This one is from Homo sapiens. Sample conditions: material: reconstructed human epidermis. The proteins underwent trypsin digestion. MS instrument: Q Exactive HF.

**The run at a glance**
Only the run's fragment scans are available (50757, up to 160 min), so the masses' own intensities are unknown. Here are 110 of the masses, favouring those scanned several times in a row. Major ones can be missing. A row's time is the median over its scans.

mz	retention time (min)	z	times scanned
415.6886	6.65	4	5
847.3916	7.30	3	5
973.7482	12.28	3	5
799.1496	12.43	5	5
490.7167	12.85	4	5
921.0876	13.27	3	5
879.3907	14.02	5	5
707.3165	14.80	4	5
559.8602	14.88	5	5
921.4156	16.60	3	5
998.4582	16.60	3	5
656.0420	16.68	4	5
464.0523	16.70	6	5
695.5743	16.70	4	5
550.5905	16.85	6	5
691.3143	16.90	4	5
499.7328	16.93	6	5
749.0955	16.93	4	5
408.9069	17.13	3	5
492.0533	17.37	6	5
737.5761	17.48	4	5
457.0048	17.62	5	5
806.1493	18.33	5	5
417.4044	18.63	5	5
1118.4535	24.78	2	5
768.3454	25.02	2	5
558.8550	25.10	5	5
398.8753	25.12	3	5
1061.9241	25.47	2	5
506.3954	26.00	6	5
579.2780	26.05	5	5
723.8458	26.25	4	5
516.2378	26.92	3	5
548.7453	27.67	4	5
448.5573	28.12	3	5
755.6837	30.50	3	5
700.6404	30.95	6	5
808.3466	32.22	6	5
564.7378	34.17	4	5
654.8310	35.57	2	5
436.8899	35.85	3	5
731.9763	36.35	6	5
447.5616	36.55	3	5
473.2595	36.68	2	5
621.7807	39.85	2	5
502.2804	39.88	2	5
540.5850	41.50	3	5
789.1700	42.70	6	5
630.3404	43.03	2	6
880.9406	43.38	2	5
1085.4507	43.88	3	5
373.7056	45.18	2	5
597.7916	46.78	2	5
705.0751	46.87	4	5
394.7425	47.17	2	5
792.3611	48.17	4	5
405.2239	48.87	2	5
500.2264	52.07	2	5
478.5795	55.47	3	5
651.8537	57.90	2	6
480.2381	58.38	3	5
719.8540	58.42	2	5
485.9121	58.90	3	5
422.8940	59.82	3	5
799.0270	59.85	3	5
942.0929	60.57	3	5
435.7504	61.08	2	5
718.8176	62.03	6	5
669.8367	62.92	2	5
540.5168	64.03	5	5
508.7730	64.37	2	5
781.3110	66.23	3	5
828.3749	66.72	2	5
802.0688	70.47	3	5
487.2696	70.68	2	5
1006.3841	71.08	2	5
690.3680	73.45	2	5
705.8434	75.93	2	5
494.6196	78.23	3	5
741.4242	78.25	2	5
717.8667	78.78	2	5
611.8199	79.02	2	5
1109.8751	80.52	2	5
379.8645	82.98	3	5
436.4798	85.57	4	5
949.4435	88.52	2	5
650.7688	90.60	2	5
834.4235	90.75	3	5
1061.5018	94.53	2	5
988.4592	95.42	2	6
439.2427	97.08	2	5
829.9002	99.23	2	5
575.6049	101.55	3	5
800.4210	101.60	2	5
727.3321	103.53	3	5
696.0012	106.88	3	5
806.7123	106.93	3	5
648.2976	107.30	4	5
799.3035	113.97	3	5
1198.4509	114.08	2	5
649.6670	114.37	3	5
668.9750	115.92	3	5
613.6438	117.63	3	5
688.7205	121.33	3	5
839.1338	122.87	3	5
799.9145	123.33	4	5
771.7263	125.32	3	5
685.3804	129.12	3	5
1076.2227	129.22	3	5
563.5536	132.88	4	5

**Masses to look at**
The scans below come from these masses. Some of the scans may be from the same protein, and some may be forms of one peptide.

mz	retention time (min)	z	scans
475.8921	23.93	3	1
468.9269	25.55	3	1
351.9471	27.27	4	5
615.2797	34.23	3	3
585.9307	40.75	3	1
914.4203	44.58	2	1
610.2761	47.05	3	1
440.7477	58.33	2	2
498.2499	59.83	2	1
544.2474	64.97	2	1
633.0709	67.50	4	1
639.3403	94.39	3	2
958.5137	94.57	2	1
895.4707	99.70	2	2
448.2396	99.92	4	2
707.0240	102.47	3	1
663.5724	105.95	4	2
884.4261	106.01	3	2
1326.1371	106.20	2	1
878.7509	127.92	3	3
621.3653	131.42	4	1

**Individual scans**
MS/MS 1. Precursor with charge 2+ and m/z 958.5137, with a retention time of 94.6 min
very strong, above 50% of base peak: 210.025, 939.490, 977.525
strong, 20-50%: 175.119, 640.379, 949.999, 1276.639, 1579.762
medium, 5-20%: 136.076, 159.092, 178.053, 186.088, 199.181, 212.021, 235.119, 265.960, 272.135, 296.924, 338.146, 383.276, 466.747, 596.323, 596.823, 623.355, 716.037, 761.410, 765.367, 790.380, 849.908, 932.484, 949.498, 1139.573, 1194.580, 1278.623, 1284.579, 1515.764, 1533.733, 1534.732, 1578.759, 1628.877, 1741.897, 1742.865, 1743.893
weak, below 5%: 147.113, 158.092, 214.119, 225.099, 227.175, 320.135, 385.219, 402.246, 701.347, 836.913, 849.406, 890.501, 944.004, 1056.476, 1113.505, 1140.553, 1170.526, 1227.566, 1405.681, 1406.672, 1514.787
Assignments:
- 175.12: y1
- 402.25: y3
- 890.50: y7
- 977.53: y8
- 1276.64: y11
- 1405.68: y12
- 1533.73: y13
- 227.18: b2
- 383.28: b3
- 640.38: b5
- 939.49: b8
- 701.35: b12++
- 1741.90: b15
- 158.09: y1-NH3
- 272.14: y2-NH3
- 385.22: y3-NH3
- 836.91: y14-NH3++
- 623.36: b5-NH3
- 199.18: a2
- 949.50: precursor-H2O++
- 950.00: precursor-NH3++
- 1406.67: y12 iso1
- 1534.73: y13 iso1
Potential peptides: {"IIRQEPSDSPMFIINR": 0.90}
From: Desmoglein-1 (DSG1, Q02413)

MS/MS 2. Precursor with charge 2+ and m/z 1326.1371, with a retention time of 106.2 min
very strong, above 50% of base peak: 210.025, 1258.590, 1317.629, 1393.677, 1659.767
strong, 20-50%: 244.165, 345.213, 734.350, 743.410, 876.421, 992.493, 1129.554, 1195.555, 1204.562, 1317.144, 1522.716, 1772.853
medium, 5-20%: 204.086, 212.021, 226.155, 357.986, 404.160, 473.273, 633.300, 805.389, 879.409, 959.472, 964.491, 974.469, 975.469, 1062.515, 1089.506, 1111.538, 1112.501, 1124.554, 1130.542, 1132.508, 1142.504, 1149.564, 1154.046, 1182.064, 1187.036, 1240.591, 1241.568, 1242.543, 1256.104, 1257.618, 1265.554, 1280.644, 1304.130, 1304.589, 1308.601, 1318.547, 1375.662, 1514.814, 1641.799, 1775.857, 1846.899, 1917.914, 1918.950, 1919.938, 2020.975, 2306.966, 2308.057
Assignments:
- 244.17: y2
- 345.21: y3
- 473.27: y4
- 633.30: y5
- 734.35: y6
- 805.39: y7
- 876.42: y8
- 1062.52: y10
- 1149.56: y11
- 1393.68: y13
- 1522.72: y14
- 1659.77: y15
- 1772.85: y16
- 1919.94: y17
- 2020.98: y18
- 1124.55: y20++
- 1182.06: y21++
- 404.16: b3
- 879.41: b7
- 992.49: b8
- 1129.55: b9
- 1258.59: b10
- 1775.86: b15
- 1846.90: b16
- 1917.91: b17
- 959.47: b17++
- 1154.05: b20++
- 1204.56: b21++
- 226.16: y2-H2O
- 1132.51: y11-NH3
- 1375.66: y13-H2O
- 1641.80: y15-H2O
- 974.47: b8-H2O
- 975.47: b8-NH3
- 1111.54: b9-H2O
- 1112.50: b9-NH3
- 1240.59: b10-H2O
- 1241.57: b10-NH3
- 1195.56: b21-H2O++
- 964.49: a8
- 1317.14: precursor-H2O++
- 1317.63: precursor-NH3++
Potential peptides: {"C[Carbamidomethyl]KDLNTFLHEPFSSVAATC[Carbamidomethyl]QTPK": 0.99}
From: Ribonuclease 7 (RNASE7, Q9H1E1)

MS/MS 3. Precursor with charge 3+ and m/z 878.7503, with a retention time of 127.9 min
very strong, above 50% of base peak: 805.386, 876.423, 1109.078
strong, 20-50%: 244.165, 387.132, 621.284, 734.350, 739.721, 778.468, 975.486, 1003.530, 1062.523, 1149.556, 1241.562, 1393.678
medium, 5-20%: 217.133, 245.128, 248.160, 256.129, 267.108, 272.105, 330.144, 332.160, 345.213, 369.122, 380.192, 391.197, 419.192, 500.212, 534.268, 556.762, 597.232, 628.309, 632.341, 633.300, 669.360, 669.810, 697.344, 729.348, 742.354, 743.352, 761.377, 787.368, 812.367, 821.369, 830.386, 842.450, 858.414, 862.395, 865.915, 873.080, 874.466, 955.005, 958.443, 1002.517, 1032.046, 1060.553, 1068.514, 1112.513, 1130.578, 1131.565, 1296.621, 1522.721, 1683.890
Compared with scan 2, this peptide measures about 17.03 Da lighter. The peaks in common include that scan's y5, y6, y7, y8, y10, y11, y13 and y14. Moved by the same mass: scan 2's b3 to 387.13, b9 to 1112.51, b10 to 1241.56.
Assignments:
- 244.17: y2
- 345.21: y3
- 633.30: y5
- 734.35: y6
- 805.39: y7
- 876.42: y8
- 975.49: y9
- 1062.52: y10
- 1149.56: y11
- 1296.62: y12
- 1393.68: y13
- 697.34: y13++
- 1522.72: y14
- 272.11: b2
- 387.13: b3
- 500.21: b4
- 1112.51: b9
- 556.76: b9++
- 1241.56: b10
- 621.28: b10++
- 669.81: b11++
- 787.37: y7-H2O
- 858.41: y8-H2O
- 369.12: b3-H2O
- 597.23: b5-NH3
- 821.37: b14-H2O++
- 873.08: precursor-NH3+++
- 217.13: PF-CO internal
- 245.13: PF internal
- 267.11: HE internal
- 332.16: PFS internal
- 380.19: LHE internal
- 419.19: PFSS internal
Potential peptides: {"C[Pyro-carbamidomethyl]KDLNTFLHEPFSSVAATC[Carbamidomethyl]QTPK": 0.75}
From: Ribonuclease 7 (RNASE7, Q9H1E1), if the peptide is right

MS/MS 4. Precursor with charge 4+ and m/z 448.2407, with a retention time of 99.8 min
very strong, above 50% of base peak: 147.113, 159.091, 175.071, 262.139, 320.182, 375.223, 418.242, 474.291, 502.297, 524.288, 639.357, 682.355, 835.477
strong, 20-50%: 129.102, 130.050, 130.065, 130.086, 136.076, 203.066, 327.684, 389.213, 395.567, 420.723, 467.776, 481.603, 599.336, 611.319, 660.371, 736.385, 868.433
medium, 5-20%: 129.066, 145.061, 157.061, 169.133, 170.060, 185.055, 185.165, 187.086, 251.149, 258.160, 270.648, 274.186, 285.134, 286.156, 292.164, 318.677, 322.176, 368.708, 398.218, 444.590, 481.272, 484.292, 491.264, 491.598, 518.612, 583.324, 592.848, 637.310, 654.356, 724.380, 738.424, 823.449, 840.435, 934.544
Assignments:
- 274.19: y2
- 389.21: y3
- 502.30: y4
- 639.36: y5
- 320.18: y5++
- 738.42: y6
- 835.48: y7
- 418.24: y7++
- 934.54: y8
- 467.78: y8++
- 592.85: y10++
- 395.57: y10+++
- 444.59: y11+++
- 203.07: b2
- 484.29: y4-H2O
- 185.06: b2-H2O
- 175.07: a2
- 398.22: FHL internal
Potential peptides: {"DSQQFHLVPVHLDRV": 0.99}
From: Ribonuclease 7 (RNASE7, Q9H1E1)

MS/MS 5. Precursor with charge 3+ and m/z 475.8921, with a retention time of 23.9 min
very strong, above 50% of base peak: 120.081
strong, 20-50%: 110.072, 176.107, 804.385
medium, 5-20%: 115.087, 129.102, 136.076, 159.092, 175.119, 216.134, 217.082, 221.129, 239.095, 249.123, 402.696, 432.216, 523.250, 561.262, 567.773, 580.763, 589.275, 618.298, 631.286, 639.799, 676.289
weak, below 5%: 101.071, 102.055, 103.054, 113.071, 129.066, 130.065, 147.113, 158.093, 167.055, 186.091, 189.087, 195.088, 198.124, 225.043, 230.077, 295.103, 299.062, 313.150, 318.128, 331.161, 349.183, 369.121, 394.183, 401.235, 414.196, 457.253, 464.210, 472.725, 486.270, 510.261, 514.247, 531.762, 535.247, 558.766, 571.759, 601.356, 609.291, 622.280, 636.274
Assignments:
- 175.12: y1
- 432.22: y3
- 561.26: y4
- 676.29: y5
- 804.39: y6
- 402.70: y6++
- 531.76: y8++
- 589.28: y9++
- 639.80: y10++
- 249.12: b2
- 622.28: b5
- 158.09: y1-NH3
- 394.18: y6-NH3++
- 472.73: y7-NH3++
- 523.25: y8-NH3++
- 580.76: y9-NH3++
- 631.29: y10-NH3++
- 221.13: a2
- 189.09: TD-CO internal
- 217.08: TD internal
- 318.13: TDT internal
- 101.07: imm(Q)
- 102.06: imm(E)
- 120.08: imm(F)
Potential peptides: {"FTDTR[Deamidated]KDEQER": 0.90}
From: Elongation factor 2 (EEF2, P13639)

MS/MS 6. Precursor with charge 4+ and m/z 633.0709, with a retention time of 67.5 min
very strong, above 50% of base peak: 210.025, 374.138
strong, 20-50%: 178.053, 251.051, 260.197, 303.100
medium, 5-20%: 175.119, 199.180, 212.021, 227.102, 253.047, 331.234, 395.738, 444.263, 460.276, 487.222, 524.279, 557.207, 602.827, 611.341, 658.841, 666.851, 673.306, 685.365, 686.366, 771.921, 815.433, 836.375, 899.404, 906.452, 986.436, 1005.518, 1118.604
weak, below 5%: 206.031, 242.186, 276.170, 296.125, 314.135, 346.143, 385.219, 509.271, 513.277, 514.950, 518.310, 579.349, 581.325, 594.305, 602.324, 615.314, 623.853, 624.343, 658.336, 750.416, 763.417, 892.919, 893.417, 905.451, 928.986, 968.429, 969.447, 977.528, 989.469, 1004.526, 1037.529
Assignments:
- 175.12: y1
- 395.74: y7++
- 444.26: y8++
- 524.28: y9++
- 602.32: y10++
- 666.85: y11++
- 771.92: y13++
- 514.95: y13+++
- 815.43: y14++
- 385.22: b3
- 513.28: b4
- 673.31: b5
- 899.40: b7
- 986.44: b8
- 658.34: y11-NH3++
- 968.43: b8-H2O
- 602.83: y10++ iso1
- 658.84: y11-NH3++ iso1
Potential peptides: {"RLDQC[Carbamidomethyl]PESPLQ[Deamidated]RC[Carbamidomethyl]PPPAPRPR with an M+1 precursor": 0.90}
From: Keratinocyte proline-rich protein (KPRP, Q5T749) (or a close relative)

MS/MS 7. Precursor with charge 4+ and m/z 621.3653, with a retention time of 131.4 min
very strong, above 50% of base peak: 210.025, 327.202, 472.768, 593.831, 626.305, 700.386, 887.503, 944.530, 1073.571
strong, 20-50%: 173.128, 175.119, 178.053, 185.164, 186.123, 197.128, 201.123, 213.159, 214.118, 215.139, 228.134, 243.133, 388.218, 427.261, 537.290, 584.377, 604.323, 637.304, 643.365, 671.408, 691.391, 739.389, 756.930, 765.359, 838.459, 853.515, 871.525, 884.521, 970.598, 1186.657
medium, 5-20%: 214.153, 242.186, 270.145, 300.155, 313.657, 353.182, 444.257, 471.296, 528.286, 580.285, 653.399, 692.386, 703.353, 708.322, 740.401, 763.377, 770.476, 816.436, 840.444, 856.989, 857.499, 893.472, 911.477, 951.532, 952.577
Assignments:
- 388.22: y4
- 691.39: y6
- 887.50: y8
- 444.26: y8++
- 944.53: y9
- 472.77: y9++
- 1073.57: y10
- 537.29: y10++
- 1186.66: y11
- 593.83: y11++
- 643.37: y12++
- 700.39: y13++
- 756.93: y14++
- 856.99: y16++
- 242.19: b2
- 471.30: b5
- 584.38: b6
- 671.41: b7
- 770.48: b8
- 871.53: b9
- 970.60: b10
- 528.29: y10-H2O++
- 653.40: b7-H2O
- 327.20: b7-H2O++
- 853.52: b9-H2O
- 427.26: b9-H2O++
- 952.58: b10-H2O
- 173.13: IS-CO internal
- 185.16: VL-CO internal
- 186.12: NV-CO internal
- 197.13: PV internal
- 201.12: IS internal
- 213.16: VL internal
- 214.12: NV internal
- 215.14: IE-CO internal
- 228.13: LN internal
- 243.13: IE internal
- 300.16: IEG internal
Potential peptides: {"LKASAISVTVLNVIEGPVFRPGSK": 0.99}
From: Desmoglein-1 (DSG1, Q02413)

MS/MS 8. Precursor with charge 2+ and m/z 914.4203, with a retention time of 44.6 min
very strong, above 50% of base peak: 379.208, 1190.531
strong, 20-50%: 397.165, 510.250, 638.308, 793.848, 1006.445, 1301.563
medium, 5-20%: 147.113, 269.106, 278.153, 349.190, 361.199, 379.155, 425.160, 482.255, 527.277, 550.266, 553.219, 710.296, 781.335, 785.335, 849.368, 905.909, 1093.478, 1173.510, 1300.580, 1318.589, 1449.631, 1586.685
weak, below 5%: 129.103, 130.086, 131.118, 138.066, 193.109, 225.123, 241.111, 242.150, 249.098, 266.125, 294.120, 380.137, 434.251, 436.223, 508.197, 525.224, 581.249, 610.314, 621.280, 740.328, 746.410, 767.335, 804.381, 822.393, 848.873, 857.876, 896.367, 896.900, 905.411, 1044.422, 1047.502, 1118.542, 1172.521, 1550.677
Assignments:
- 147.11: y1
- 278.15: y2
- 349.19: y3
- 436.22: y4
- 550.27: y5
- 710.30: y6
- 781.34: y7
- 1006.45: y9
- 1093.48: y10
- 1190.53: y11
- 1318.59: y12
- 1449.63: y13
- 1586.69: y14
- 793.85: y14++
- 857.88: y15++
- 242.15: b2
- 379.21: b3
- 510.25: b4
- 638.31: b5
- 822.39: b7
- 1047.50: b9
- 1118.54: b10
- 740.33: b13++
- 1550.68: b14
- 129.10: y1-H2O
- 130.09: y1-NH3
- 1172.52: y11-H2O
- 1173.51: y11-NH3
- 1300.58: y12-H2O
- 1301.56: y12-NH3
- 785.34: y14-NH3++
- 848.87: y15-H2O++
- 849.37: y15-NH3++
- 225.12: b2-NH3
- 361.20: b3-H2O
- 621.28: b5-NH3
- 804.38: b7-H2O
- 767.34: b14-NH3++
- 482.26: a4
- 610.31: a5
- 905.41: precursor-H2O++
- 905.91: precursor-NH3++
- 241.11: HM-CO internal
- 266.13: QH internal
- 269.11: HM internal
- 397.17: QHM internal
- 525.22: QHMQ internal
Potential peptides: {"IQHMQPSPQAC[Carbamidomethyl]NSAMK": 0.99}
From: Ribonuclease 7 (RNASE7, Q9H1E1)

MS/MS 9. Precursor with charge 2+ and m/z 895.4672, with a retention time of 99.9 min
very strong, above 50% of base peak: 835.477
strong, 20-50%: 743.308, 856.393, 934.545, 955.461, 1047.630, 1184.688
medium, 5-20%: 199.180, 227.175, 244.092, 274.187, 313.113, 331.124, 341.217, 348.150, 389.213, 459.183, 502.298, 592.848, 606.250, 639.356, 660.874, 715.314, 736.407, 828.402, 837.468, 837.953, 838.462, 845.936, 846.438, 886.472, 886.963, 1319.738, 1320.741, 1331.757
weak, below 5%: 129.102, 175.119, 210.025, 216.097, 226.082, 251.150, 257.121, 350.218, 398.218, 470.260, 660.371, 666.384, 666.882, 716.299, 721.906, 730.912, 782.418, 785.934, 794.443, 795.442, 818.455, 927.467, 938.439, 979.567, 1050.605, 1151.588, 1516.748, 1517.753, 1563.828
Same neutral mass as scan 4, at another charge and at about the same time. Recurring here: scan 4's y2, y3, y4, y5, y7, y8 and y10++.
Assignments:
- 274.19: y2
- 389.21: y3
- 502.30: y4
- 639.36: y5
- 835.48: y7
- 934.55: y8
- 1047.63: y9
- 1184.69: y10
- 592.85: y10++
- 1331.76: y11
- 666.38: y11++
- 794.44: y13++
- 837.95: y14++
- 331.12: b3
- 459.18: b4
- 606.25: b5
- 743.31: b6
- 856.39: b7
- 955.46: b8
- 1151.59: b10
- 1516.75: b13
- 818.46: y7-NH3
- 785.93: y13-NH3++
- 313.11: b3-H2O
- 938.44: b8-NH3
- 715.31: a6
- 828.40: a7
- 927.47: a8
- 886.47: precursor-H2O++
- 886.96: precursor-NH3++
- 216.10: SQ internal
- 251.15: HL internal
- 350.22: HLV internal
- 398.22: FHL internal
- 666.88: y11++ iso1
- 1517.75: b13 iso1
Potential peptides: {"DSQQFHLVPVHLDRV": 0.99}
From: Ribonuclease 7 (RNASE7, Q9H1E1)

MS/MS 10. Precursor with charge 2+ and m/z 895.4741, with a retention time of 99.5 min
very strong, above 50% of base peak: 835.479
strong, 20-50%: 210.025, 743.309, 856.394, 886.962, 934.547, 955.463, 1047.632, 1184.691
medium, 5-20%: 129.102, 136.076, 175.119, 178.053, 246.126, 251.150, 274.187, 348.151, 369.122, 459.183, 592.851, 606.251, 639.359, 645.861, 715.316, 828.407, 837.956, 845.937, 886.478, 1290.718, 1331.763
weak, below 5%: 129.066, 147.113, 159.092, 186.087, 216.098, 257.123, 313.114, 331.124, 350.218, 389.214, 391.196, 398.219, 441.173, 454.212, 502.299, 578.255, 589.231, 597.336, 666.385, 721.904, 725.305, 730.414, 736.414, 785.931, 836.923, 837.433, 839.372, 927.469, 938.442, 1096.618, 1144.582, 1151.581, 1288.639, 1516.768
Same neutral mass as scan 4, in a different charge state and at about the same time. The peaks in common include scan 4's y2, y3, y4, y5, y7, y8 and y10++.
Assignments:
- 274.19: y2
- 389.21: y3
- 502.30: y4
- 639.36: y5
- 835.48: y7
- 934.55: y8
- 1047.63: y9
- 1184.69: y10
- 592.85: y10++
- 1331.76: y11
- 666.39: y11++
- 730.41: y12++
- 837.96: y14++
- 331.12: b3
- 459.18: b4
- 606.25: b5
- 743.31: b6
- 856.39: b7
- 955.46: b8
- 1151.58: b10
- 1288.64: b11
- 1516.77: b13
- 836.92: b14++
- 721.90: y12-NH3++
- 785.93: y13-NH3++
- 313.11: b3-H2O
- 441.17: b4-H2O
- 589.23: b5-NH3
- 725.31: b6-H2O
- 839.37: b7-NH3
- 938.44: b8-NH3
- 578.26: a5
- 715.32: a6
- 927.47: a8
- 886.96: precursor-NH3++
- 216.10: SQ internal
- 251.15: HL internal
- 257.12: QQ internal
- 350.22: HLV internal
- 398.22: FHL internal
Potential peptides: {"DSQQFHLVPVHLDRV": 0.99}
From: Ribonuclease 7 (RNASE7, Q9H1E1)

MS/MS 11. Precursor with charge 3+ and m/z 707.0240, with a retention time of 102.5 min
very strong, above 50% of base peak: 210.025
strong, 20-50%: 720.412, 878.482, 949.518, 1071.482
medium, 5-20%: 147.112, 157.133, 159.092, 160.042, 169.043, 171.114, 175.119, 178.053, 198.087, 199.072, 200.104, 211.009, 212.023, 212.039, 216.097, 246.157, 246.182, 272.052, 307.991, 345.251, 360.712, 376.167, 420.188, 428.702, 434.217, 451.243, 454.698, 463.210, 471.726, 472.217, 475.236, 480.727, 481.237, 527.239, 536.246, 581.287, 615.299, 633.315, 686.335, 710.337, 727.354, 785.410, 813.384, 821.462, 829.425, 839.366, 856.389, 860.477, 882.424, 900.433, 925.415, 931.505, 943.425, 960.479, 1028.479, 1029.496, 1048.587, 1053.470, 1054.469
Assignments:
- 147.11: y1
- 246.18: y2
- 345.25: y3
- 720.41: y6
- 360.71: y6++
- 821.46: y7
- 878.48: y8
- 949.52: y9
- 1048.59: y10
- 451.24: b4
- 727.35: b6
- 856.39: b7
- 428.70: b7++
- 943.43: b8
- 472.22: b8++
- 1071.48: b9
- 536.25: b9++
- 860.48: y8-H2O
- 931.51: y9-H2O
- 198.09: b2-NH3
- 434.22: b4-NH3
- 581.29: b5-NH3
- 839.37: b7-NH3
- 420.19: b7-NH3++
- 925.42: b8-H2O
- 463.21: b8-H2O++
- 1053.47: b9-H2O
- 1054.47: b9-NH3
- 527.24: b9-H2O++
- 171.11: VA internal
- 216.10: SQ internal
- 376.17: PMF internal
- 475.24: PMFV internal
Potential peptides: {"R[Deamidated]GHVFEESQVAGTPMFVVK": 0.90}
From: Elongation factor 2 (EEF2, P13639)

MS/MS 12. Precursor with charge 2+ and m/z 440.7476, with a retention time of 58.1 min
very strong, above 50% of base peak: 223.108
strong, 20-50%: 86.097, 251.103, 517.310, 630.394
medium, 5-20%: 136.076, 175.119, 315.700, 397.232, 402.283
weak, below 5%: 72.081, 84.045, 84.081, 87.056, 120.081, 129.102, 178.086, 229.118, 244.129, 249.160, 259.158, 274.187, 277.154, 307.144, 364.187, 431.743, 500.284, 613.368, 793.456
Assignments:
- 517.31: y4
- 259.16: y4++
- 630.39: y5
- 315.70: y5++
- 251.10: b2
- 364.19: b3
- 129.10: y1-H2O
- 244.13: y2-H2O
- 500.28: y4-NH3
- 613.37: y5-NH3
- 223.11: a2
- 431.74: precursor-H2O++
- 72.08: imm(V)
- 84.08: imm(K-NH3)
- 86.10: imm(L/I)
- 136.08: imm(Y)
Potential peptides: {"YSLVRDK": 0.15, "SYLVRDK": 0.15}
From: ALS2 C-terminal-like protein (ALS2CL, Q60I27), if the peptide is right

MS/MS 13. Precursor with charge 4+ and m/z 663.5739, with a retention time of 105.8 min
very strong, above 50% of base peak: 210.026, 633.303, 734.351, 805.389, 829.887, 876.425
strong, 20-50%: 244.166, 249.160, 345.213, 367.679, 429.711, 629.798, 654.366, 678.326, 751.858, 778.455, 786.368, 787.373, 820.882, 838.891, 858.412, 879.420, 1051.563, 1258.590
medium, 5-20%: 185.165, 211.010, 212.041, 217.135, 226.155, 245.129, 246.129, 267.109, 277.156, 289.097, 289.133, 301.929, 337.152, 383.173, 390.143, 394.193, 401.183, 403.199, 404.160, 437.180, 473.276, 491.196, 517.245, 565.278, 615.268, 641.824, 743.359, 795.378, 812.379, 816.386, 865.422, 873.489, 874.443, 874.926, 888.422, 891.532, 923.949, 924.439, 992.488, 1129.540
Same neutral mass as scan 2, in a different charge state and at about the same time. Shared peaks include that scan's b10, y2, y3, y4, y5, y6, y7 and y8.
Assignments:
- 244.17: y2
- 345.21: y3
- 473.28: y4
- 633.30: y5
- 734.35: y6
- 367.68: y6++
- 805.39: y7
- 403.20: y7++
- 876.43: y8
- 289.13: b2
- 404.16: b3
- 517.25: b4
- 992.49: b8
- 1129.54: b9
- 565.28: b9++
- 1258.59: b10
- 629.80: b10++
- 678.33: b11++
- 751.86: b12++
- 795.38: b13++
- 838.89: b14++
- 888.42: b15++
- 923.95: b16++
- 226.16: y2-H2O
- 787.37: y7-H2O
- 394.19: y7-H2O++
- 858.41: y8-H2O
- 429.71: y8-H2O++
- 786.37: b13-H2O++
- 829.89: b14-H2O++
- 217.14: PF-CO internal
- 245.13: PF internal
- 267.11: HE internal
- 289.10: C[Carbamidomethyl]Q internal
- 390.14: TC[Carbamidomethyl]Q internal
- 491.20: TC[Carbamidomethyl]QT internal
Potential peptides: {"C[Carbamidomethyl]KDLNTFLHEPFSSVAATC[Carbamidomethyl]QTPK": 0.99}
From: Ribonuclease 7 (RNASE7, Q9H1E1)

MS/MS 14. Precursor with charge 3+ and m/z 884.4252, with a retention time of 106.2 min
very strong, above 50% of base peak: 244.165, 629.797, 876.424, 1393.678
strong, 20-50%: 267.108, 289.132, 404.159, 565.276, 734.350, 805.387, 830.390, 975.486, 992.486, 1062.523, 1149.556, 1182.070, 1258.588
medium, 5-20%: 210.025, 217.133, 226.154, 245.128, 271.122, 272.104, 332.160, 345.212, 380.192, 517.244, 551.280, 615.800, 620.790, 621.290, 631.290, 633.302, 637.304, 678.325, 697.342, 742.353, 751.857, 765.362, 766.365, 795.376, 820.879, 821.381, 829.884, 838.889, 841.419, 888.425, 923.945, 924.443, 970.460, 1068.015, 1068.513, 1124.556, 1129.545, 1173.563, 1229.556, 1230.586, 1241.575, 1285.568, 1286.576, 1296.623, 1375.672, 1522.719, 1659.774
The same neutral mass as scan 2, at another charge and at about the same time. The peaks in common include scan 2's y8, y10, y11, y13, y14, y15, y20++ and y21++.
Assignments:
- 244.17: y2
- 345.21: y3
- 633.30: y5
- 734.35: y6
- 805.39: y7
- 876.42: y8
- 975.49: y9
- 1062.52: y10
- 1149.56: y11
- 1296.62: y12
- 1393.68: y13
- 697.34: y13++
- 1522.72: y14
- 1659.77: y15
- 830.39: y15++
- 1068.02: y19++
- 1124.56: y20++
- 1182.07: y21++
- 289.13: b2
- 404.16: b3
- 517.24: b4
- 631.29: b5
- 992.49: b8
- 1129.55: b9
- 565.28: b9++
- 1258.59: b10
- 629.80: b10++
- 678.33: b11++
- 751.86: b12++
- 795.38: b13++
- 838.89: b14++
- 888.43: b15++
- 923.95: b16++
- 226.15: y2-H2O
- 1375.67: y13-H2O
- 821.38: y15-H2O++
- 1173.56: y21-NH3++
- 271.12: b2-H2O
- 272.10: b2-NH3
- 620.79: b10-H2O++
- 621.29: b10-NH3++
- 829.88: b14-H2O++
- 1230.59: a10
- 217.13: PF-CO internal
- 245.13: PF internal
- 267.11: HE internal
- 332.16: PFS internal
- 380.19: LHE internal
- 924.44: b16++ iso1
- 1068.51: y19++ iso1
Potential peptides: {"C[Carbamidomethyl]KDLNTFLHEPFSSVAATC[Carbamidomethyl]QTPK": 0.99}
From: Ribonuclease 7 (RNASE7, Q9H1E1)

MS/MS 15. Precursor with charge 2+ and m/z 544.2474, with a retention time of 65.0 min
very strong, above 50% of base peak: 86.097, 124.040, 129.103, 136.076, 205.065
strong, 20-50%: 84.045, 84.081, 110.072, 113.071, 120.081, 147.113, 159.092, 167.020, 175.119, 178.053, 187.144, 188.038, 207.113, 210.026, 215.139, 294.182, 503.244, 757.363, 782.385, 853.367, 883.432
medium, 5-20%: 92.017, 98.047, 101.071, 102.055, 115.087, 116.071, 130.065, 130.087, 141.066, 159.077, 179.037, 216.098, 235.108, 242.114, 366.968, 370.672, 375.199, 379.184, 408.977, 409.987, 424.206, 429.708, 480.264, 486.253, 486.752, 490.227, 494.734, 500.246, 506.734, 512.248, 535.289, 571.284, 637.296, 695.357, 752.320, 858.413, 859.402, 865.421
Assignments:
- 147.11: y1
- 294.18: y2
- 480.26: y3
- 695.36: y5
- 782.39: y6
- 883.43: y7
- 205.07: b2
- 129.10: y1-H2O
- 130.09: y1-NH3
- 865.42: y7-H2O
- 506.73: y8-H2O++
- 141.07: b2-CH4SO
- 242.11: b3-CH4SO
- 512.25: precursor-CH4SO++
- 84.05: imm(Q-NH3)
- 84.08: imm(K-NH3)
- 101.07: imm(Q)
- 120.08: imm(F)
- 159.09: imm(W)
Potential peptides: {"GM[Oxidation]TSSQWFK": 0.99}
From: Ribonuclease 7 (RNASE7, Q9H1E1)

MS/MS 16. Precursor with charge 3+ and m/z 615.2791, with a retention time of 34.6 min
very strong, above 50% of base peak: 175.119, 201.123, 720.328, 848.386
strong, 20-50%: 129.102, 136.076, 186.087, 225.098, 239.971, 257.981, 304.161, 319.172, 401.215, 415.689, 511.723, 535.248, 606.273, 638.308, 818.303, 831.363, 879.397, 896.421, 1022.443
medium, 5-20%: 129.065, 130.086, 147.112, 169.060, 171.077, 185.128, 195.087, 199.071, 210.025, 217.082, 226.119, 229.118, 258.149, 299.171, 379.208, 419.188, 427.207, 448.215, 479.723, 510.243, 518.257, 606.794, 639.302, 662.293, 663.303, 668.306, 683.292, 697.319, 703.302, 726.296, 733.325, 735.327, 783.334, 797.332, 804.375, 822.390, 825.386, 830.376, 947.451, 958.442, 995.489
Compared with scan 8, the neutral mass is about 15.99 Da heavier. The peaks in common include that scan's b3, b4, b5, b7 and y1. Moved by the same mass: scan 8's y6 to 726.30, y7 to 797.33, y9 to 1022.44.
Assignments:
- 147.11: y1
- 726.30: y6
- 797.33: y7
- 1022.44: y9
- 511.72: y9++
- 733.33: y13++
- 379.21: b3
- 510.24: b4
- 638.31: b5
- 822.39: b7
- 129.10: y1-H2O
- 130.09: y1-NH3
- 662.29: y6-CH4SO
- 958.44: y9-CH4SO
- 479.72: y9-CH4SO++
- 804.38: b7-H2O
Potential peptides: {"IQHMQPSPQAC[Carbamidomethyl]NSAM[Oxidation]K": 0.90}
From: Ribonuclease 7 (RNASE7, Q9H1E1)

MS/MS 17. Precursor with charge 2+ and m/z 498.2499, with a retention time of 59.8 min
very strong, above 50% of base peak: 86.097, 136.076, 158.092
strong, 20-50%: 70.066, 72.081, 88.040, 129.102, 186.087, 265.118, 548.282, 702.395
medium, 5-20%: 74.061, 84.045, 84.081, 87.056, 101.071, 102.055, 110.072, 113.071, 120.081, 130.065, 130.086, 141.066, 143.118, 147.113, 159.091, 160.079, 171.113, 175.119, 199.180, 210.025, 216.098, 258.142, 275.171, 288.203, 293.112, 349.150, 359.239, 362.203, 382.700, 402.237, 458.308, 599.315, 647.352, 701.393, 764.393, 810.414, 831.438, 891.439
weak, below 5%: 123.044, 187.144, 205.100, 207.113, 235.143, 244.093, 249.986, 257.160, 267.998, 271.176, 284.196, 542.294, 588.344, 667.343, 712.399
Assignments:
- 147.11: y1
- 275.17: y2
- 362.20: y3
- 548.28: y4
- 647.35: y5
- 810.41: y6
- 186.09: b2
- 349.15: b3
- 129.10: y1-H2O
- 130.09: y1-NH3
- 257.16: y2-H2O
- 258.14: y2-NH3
- 87.06: a1
- 158.09: a2
- 216.10: SQ internal
- 72.08: imm(V)
- 84.05: imm(Q-NH3)
- 84.08: imm(K-NH3)
- 101.07: imm(Q)
- 136.08: imm(Y)
- 159.09: imm(W)
Potential peptides: {"NAYVWSQK": 0.99}
From: Actin-related protein 2/3 complex subunit 1A (ARPC1A, Q92747)

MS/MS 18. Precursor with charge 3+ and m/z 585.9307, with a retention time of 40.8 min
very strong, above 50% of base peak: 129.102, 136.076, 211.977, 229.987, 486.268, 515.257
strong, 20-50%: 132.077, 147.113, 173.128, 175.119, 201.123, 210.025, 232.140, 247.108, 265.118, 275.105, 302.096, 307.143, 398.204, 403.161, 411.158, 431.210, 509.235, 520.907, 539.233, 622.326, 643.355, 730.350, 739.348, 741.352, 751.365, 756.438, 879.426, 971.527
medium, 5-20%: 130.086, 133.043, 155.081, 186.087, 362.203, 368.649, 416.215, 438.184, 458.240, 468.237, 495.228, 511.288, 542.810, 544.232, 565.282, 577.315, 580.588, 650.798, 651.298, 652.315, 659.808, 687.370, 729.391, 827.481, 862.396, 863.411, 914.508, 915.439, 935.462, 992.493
Assignments: no assignments
Potential peptides: no peptide assigned

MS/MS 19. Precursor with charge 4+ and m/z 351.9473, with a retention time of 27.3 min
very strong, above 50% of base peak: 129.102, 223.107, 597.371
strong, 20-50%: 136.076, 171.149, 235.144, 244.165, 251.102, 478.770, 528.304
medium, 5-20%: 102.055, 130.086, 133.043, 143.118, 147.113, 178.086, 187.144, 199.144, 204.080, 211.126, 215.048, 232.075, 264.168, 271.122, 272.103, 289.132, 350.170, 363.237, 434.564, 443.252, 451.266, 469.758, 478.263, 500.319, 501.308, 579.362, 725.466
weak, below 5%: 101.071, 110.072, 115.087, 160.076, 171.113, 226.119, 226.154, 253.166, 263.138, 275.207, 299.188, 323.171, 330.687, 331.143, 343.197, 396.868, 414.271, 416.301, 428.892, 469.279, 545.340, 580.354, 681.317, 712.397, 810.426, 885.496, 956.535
Assignments:
- 147.11: y1
- 275.21: y2
- 500.32: y4
- 597.37: y5
- 299.19: y5++
- 725.47: y6
- 363.24: y6++
- 885.50: y7
- 443.25: y7++
- 956.54: y8
- 478.77: y8++
- 528.30: y9++
- 251.10: b2
- 350.17: b3
- 129.10: y1-H2O
- 130.09: y1-NH3
- 223.11: a2
- 143.12: VA-CO internal
- 171.11: VA internal
- 171.15: VV-CO internal
- 199.14: VV internal
- 204.08: AC[Carbamidomethyl]-CO internal
- 226.12: PQ internal
- 226.15: KP internal
- 232.08: AC[Carbamidomethyl] internal
- 235.14: YV-CO internal
- 263.14: YV internal
- 289.13: C[Carbamidomethyl]K internal
- 323.17: PPQ internal
- 331.14: VAC[Carbamidomethyl] internal
- 451.27: KPPQ internal
- 101.07: imm(Q)
- 133.04: imm(C(cam))
- 136.08: imm(Y)
Potential peptides: {"SYVVAC[Carbamidomethyl]KPPQKK": 0.99}
From: Ribonuclease 7 (RNASE7, Q9H1E1)

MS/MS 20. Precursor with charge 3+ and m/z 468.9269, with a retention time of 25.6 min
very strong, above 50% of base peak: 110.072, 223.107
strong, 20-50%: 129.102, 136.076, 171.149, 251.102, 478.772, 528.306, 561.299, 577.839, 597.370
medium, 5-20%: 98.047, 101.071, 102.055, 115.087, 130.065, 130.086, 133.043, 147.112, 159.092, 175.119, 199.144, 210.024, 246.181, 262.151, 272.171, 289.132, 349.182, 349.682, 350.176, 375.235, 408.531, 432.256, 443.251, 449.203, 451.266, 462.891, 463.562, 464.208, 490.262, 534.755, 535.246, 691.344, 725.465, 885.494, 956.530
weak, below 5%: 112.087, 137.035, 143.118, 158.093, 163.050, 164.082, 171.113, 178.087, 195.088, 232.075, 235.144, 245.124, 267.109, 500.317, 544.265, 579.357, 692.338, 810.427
Same neutral mass as scan 19, in a different charge state, but 2 min earlier. Shared peaks include scan 19's y4, y5, y6, y7, y7++, y8, y8++ and y9++.
Assignments:
- 147.11: y1
- 500.32: y4
- 597.37: y5
- 725.47: y6
- 885.49: y7
- 443.25: y7++
- 956.53: y8
- 478.77: y8++
- 528.31: y9++
- 577.84: y10++
- 251.10: b2
- 129.10: y1-H2O
- 130.09: y1-NH3
- 223.11: a2
- 451.27: KPPQ internal
- 101.07: imm(Q)
- 133.04: imm(C(cam))
- 136.08: imm(Y)
Potential peptides: {"SYVVAC[Carbamidomethyl]KPPQKK": 0.99}
From: Ribonuclease 7 (RNASE7, Q9H1E1)

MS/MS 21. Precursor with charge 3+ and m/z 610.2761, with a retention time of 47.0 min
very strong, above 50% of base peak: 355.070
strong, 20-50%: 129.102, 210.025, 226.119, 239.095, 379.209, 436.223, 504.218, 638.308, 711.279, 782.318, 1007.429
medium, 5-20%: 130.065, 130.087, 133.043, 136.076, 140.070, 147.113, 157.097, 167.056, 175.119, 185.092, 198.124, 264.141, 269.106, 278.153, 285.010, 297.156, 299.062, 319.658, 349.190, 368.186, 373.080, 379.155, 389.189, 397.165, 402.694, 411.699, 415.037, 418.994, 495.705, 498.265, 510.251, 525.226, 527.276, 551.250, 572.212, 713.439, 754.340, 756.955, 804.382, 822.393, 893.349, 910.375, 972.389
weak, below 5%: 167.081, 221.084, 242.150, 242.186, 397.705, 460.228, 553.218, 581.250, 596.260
Compared with scan 8, this peptide measures about 0.98 Da heavier. Recurring here: scan 8's b3, b4, b5, b7, y1, y2, y3 and y4. Shifted by that mass: that scan's y5 to 551.25, y6 to 711.28, y7 to 782.32, y9 to 1007.43.
Assignments:
- 147.11: y1
- 278.15: y2
- 349.19: y3
- 436.22: y4
- 551.25: y5
- 711.28: y6
- 782.32: y7
- 910.38: y8
- 1007.43: y9
- 504.22: y9++
- 596.26: y11++
- 242.15: b2
- 379.21: b3
- 510.25: b4
- 638.31: b5
- 319.66: b5++
- 368.19: b6++
- 822.39: b7
- 411.70: b7++
- 460.23: b8++
- 129.10: y1-H2O
- 130.09: y1-NH3
- 893.35: y8-NH3
- 495.71: y9-NH3++
- 804.38: b7-H2O
- 402.69: b7-H2O++
- 157.10: PS-CO internal
- 167.08: PS-H2O internal
- 185.09: PS internal
- 198.12: QP-CO internal
- 226.12: QP internal
- 269.11: HM internal
- 297.16: PQA internal
- 397.17: QHM internal
- 525.23: QHMQ internal
- 572.21: PQAC[Carbamidomethyl]N[Deamidated] internal
- 133.04: imm(C(cam))
Potential peptides: {"IQHMQPSPQAC[Carbamidomethyl]N[Deamidated]SAMK": 0.99}
From: Ribonuclease 7 (RNASE7, Q9H1E1)

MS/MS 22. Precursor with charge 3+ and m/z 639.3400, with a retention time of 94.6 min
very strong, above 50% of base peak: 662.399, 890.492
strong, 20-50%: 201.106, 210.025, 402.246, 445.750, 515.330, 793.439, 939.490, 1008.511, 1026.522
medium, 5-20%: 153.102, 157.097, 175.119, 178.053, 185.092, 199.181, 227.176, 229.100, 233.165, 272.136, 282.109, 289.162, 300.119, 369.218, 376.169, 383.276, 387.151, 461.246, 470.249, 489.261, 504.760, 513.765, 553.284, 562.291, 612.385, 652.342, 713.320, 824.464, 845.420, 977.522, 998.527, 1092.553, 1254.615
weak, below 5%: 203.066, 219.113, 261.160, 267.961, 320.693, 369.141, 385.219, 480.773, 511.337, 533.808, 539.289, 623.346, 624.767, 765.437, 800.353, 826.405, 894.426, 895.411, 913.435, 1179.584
The same neutral mass as scan 1, at another charge and at about the same time. The peaks in common include that scan's b2, b3, b8, y1, y3, y7 and y8.
Assignments:
- 175.12: y1
- 289.16: y2
- 402.25: y3
- 515.33: y4
- 662.40: y5
- 793.44: y6
- 890.49: y7
- 445.75: y7++
- 977.52: y8
- 489.26: y8++
- 1092.55: y9
- 1179.58: y10
- 845.42: y14++
- 227.18: b2
- 383.28: b3
- 511.34: b4
- 320.69: b5++
- 369.22: b6++
- 824.46: b7
- 939.49: b8
- 470.25: b8++
- 1026.52: b9
- 513.77: b9++
- 562.29: b10++
- 1254.62: b11
- 272.14: y2-NH3
- 385.22: y3-NH3
- 623.35: b5-NH3
- 461.25: b8-H2O++
- 1008.51: b9-H2O
- 504.76: b9-H2O++
- 553.28: b10-H2O++
- 199.18: a2
- 998.53: a9
- 157.10: PS-CO internal
- 185.09: PS internal
- 201.11: PM-CO internal
- 203.07: SD internal
- 229.10: PM internal
- 233.17: FI-CO internal
- 261.16: FI internal
- 282.11: PSD-H2O internal
- 300.12: PSD internal
- 376.17: PMF internal
- 387.15: PSDS internal
Potential peptides: {"IIRQEPSDSPMFIINR": 0.99}
From: Desmoglein-1 (DSG1, Q02413)

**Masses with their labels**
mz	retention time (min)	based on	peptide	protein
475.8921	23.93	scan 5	FTDTR[Deamidated]KDEQER	EEF2
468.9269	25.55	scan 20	SYVVAC[Carbamidomethyl]KPPQKK	RNASE7
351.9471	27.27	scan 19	SYVVAC[Carbamidomethyl]KPPQKK	RNASE7
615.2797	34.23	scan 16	IQHMQPSPQAC[Carbamidomethyl]NSAM[Oxidation]K	RNASE7
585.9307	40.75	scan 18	not assigned	-
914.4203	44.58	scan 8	IQHMQPSPQAC[Carbamidomethyl]NSAMK	RNASE7
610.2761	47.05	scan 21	IQHMQPSPQAC[Carbamidomethyl]N[Deamidated]SAMK	RNASE7
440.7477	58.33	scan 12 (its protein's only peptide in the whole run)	YSLVRDK (only a guess)	ALS2CL, if the peptide is right (rests on one peptide)
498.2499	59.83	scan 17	NAYVWSQK	ARPC1A
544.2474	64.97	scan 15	GM[Oxidation]TSSQWFK	RNASE7
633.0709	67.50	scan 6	RLDQC[Carbamidomethyl]PESPLQ[Deamidated]RC[Carbamidomethyl]PPPAPRPR with an M+1 precursor	KPRP (or a close relative)
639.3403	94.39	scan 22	IIRQEPSDSPMFIINR	DSG1
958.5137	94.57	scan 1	IIRQEPSDSPMFIINR	DSG1
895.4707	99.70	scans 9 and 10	DSQQFHLVPVHLDRV	RNASE7
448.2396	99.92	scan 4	DSQQFHLVPVHLDRV	RNASE7
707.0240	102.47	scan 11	R[Deamidated]GHVFEESQVAGTPMFVVK	EEF2
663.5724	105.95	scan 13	C[Carbamidomethyl]KDLNTFLHEPFSSVAATC[Carbamidomethyl]QTPK	RNASE7
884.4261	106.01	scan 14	C[Carbamidomethyl]KDLNTFLHEPFSSVAATC[Carbamidomethyl]QTPK	RNASE7
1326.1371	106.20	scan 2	C[Carbamidomethyl]KDLNTFLHEPFSSVAATC[Carbamidomethyl]QTPK	RNASE7
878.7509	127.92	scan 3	C[Pyro-carbamidomethyl]KDLNTFLHEPFSSVAATC[Carbamidomethyl]QTPK (uncertain)	RNASE7, if the peptide is right
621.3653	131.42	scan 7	LKASAISVTVLNVIEGPVFRPGSK	DSG1

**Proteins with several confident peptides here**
- Scans 1, 7 and 22: 2 peptides of Desmoglein-1 (DSG1, Q02413). These scans cover residues 198-213 and 367-390 of its 1049 residues.
- Scans 2, 4, 8, 9, 10, 13, 14, 15, 16, 19, 20 and 21: 5 peptides of Ribonuclease 7 (RNASE7, Q9H1E1). These scans cover residues 32-56, 65-87 and 129-155 of its 156 residues. Scan 3 may belong here too.
- Scans 5 and 11: 2 peptides of Elongation factor 2 (EEF2, P13639). These scans cover residues 56-66 and 767-785 of its 858 residues.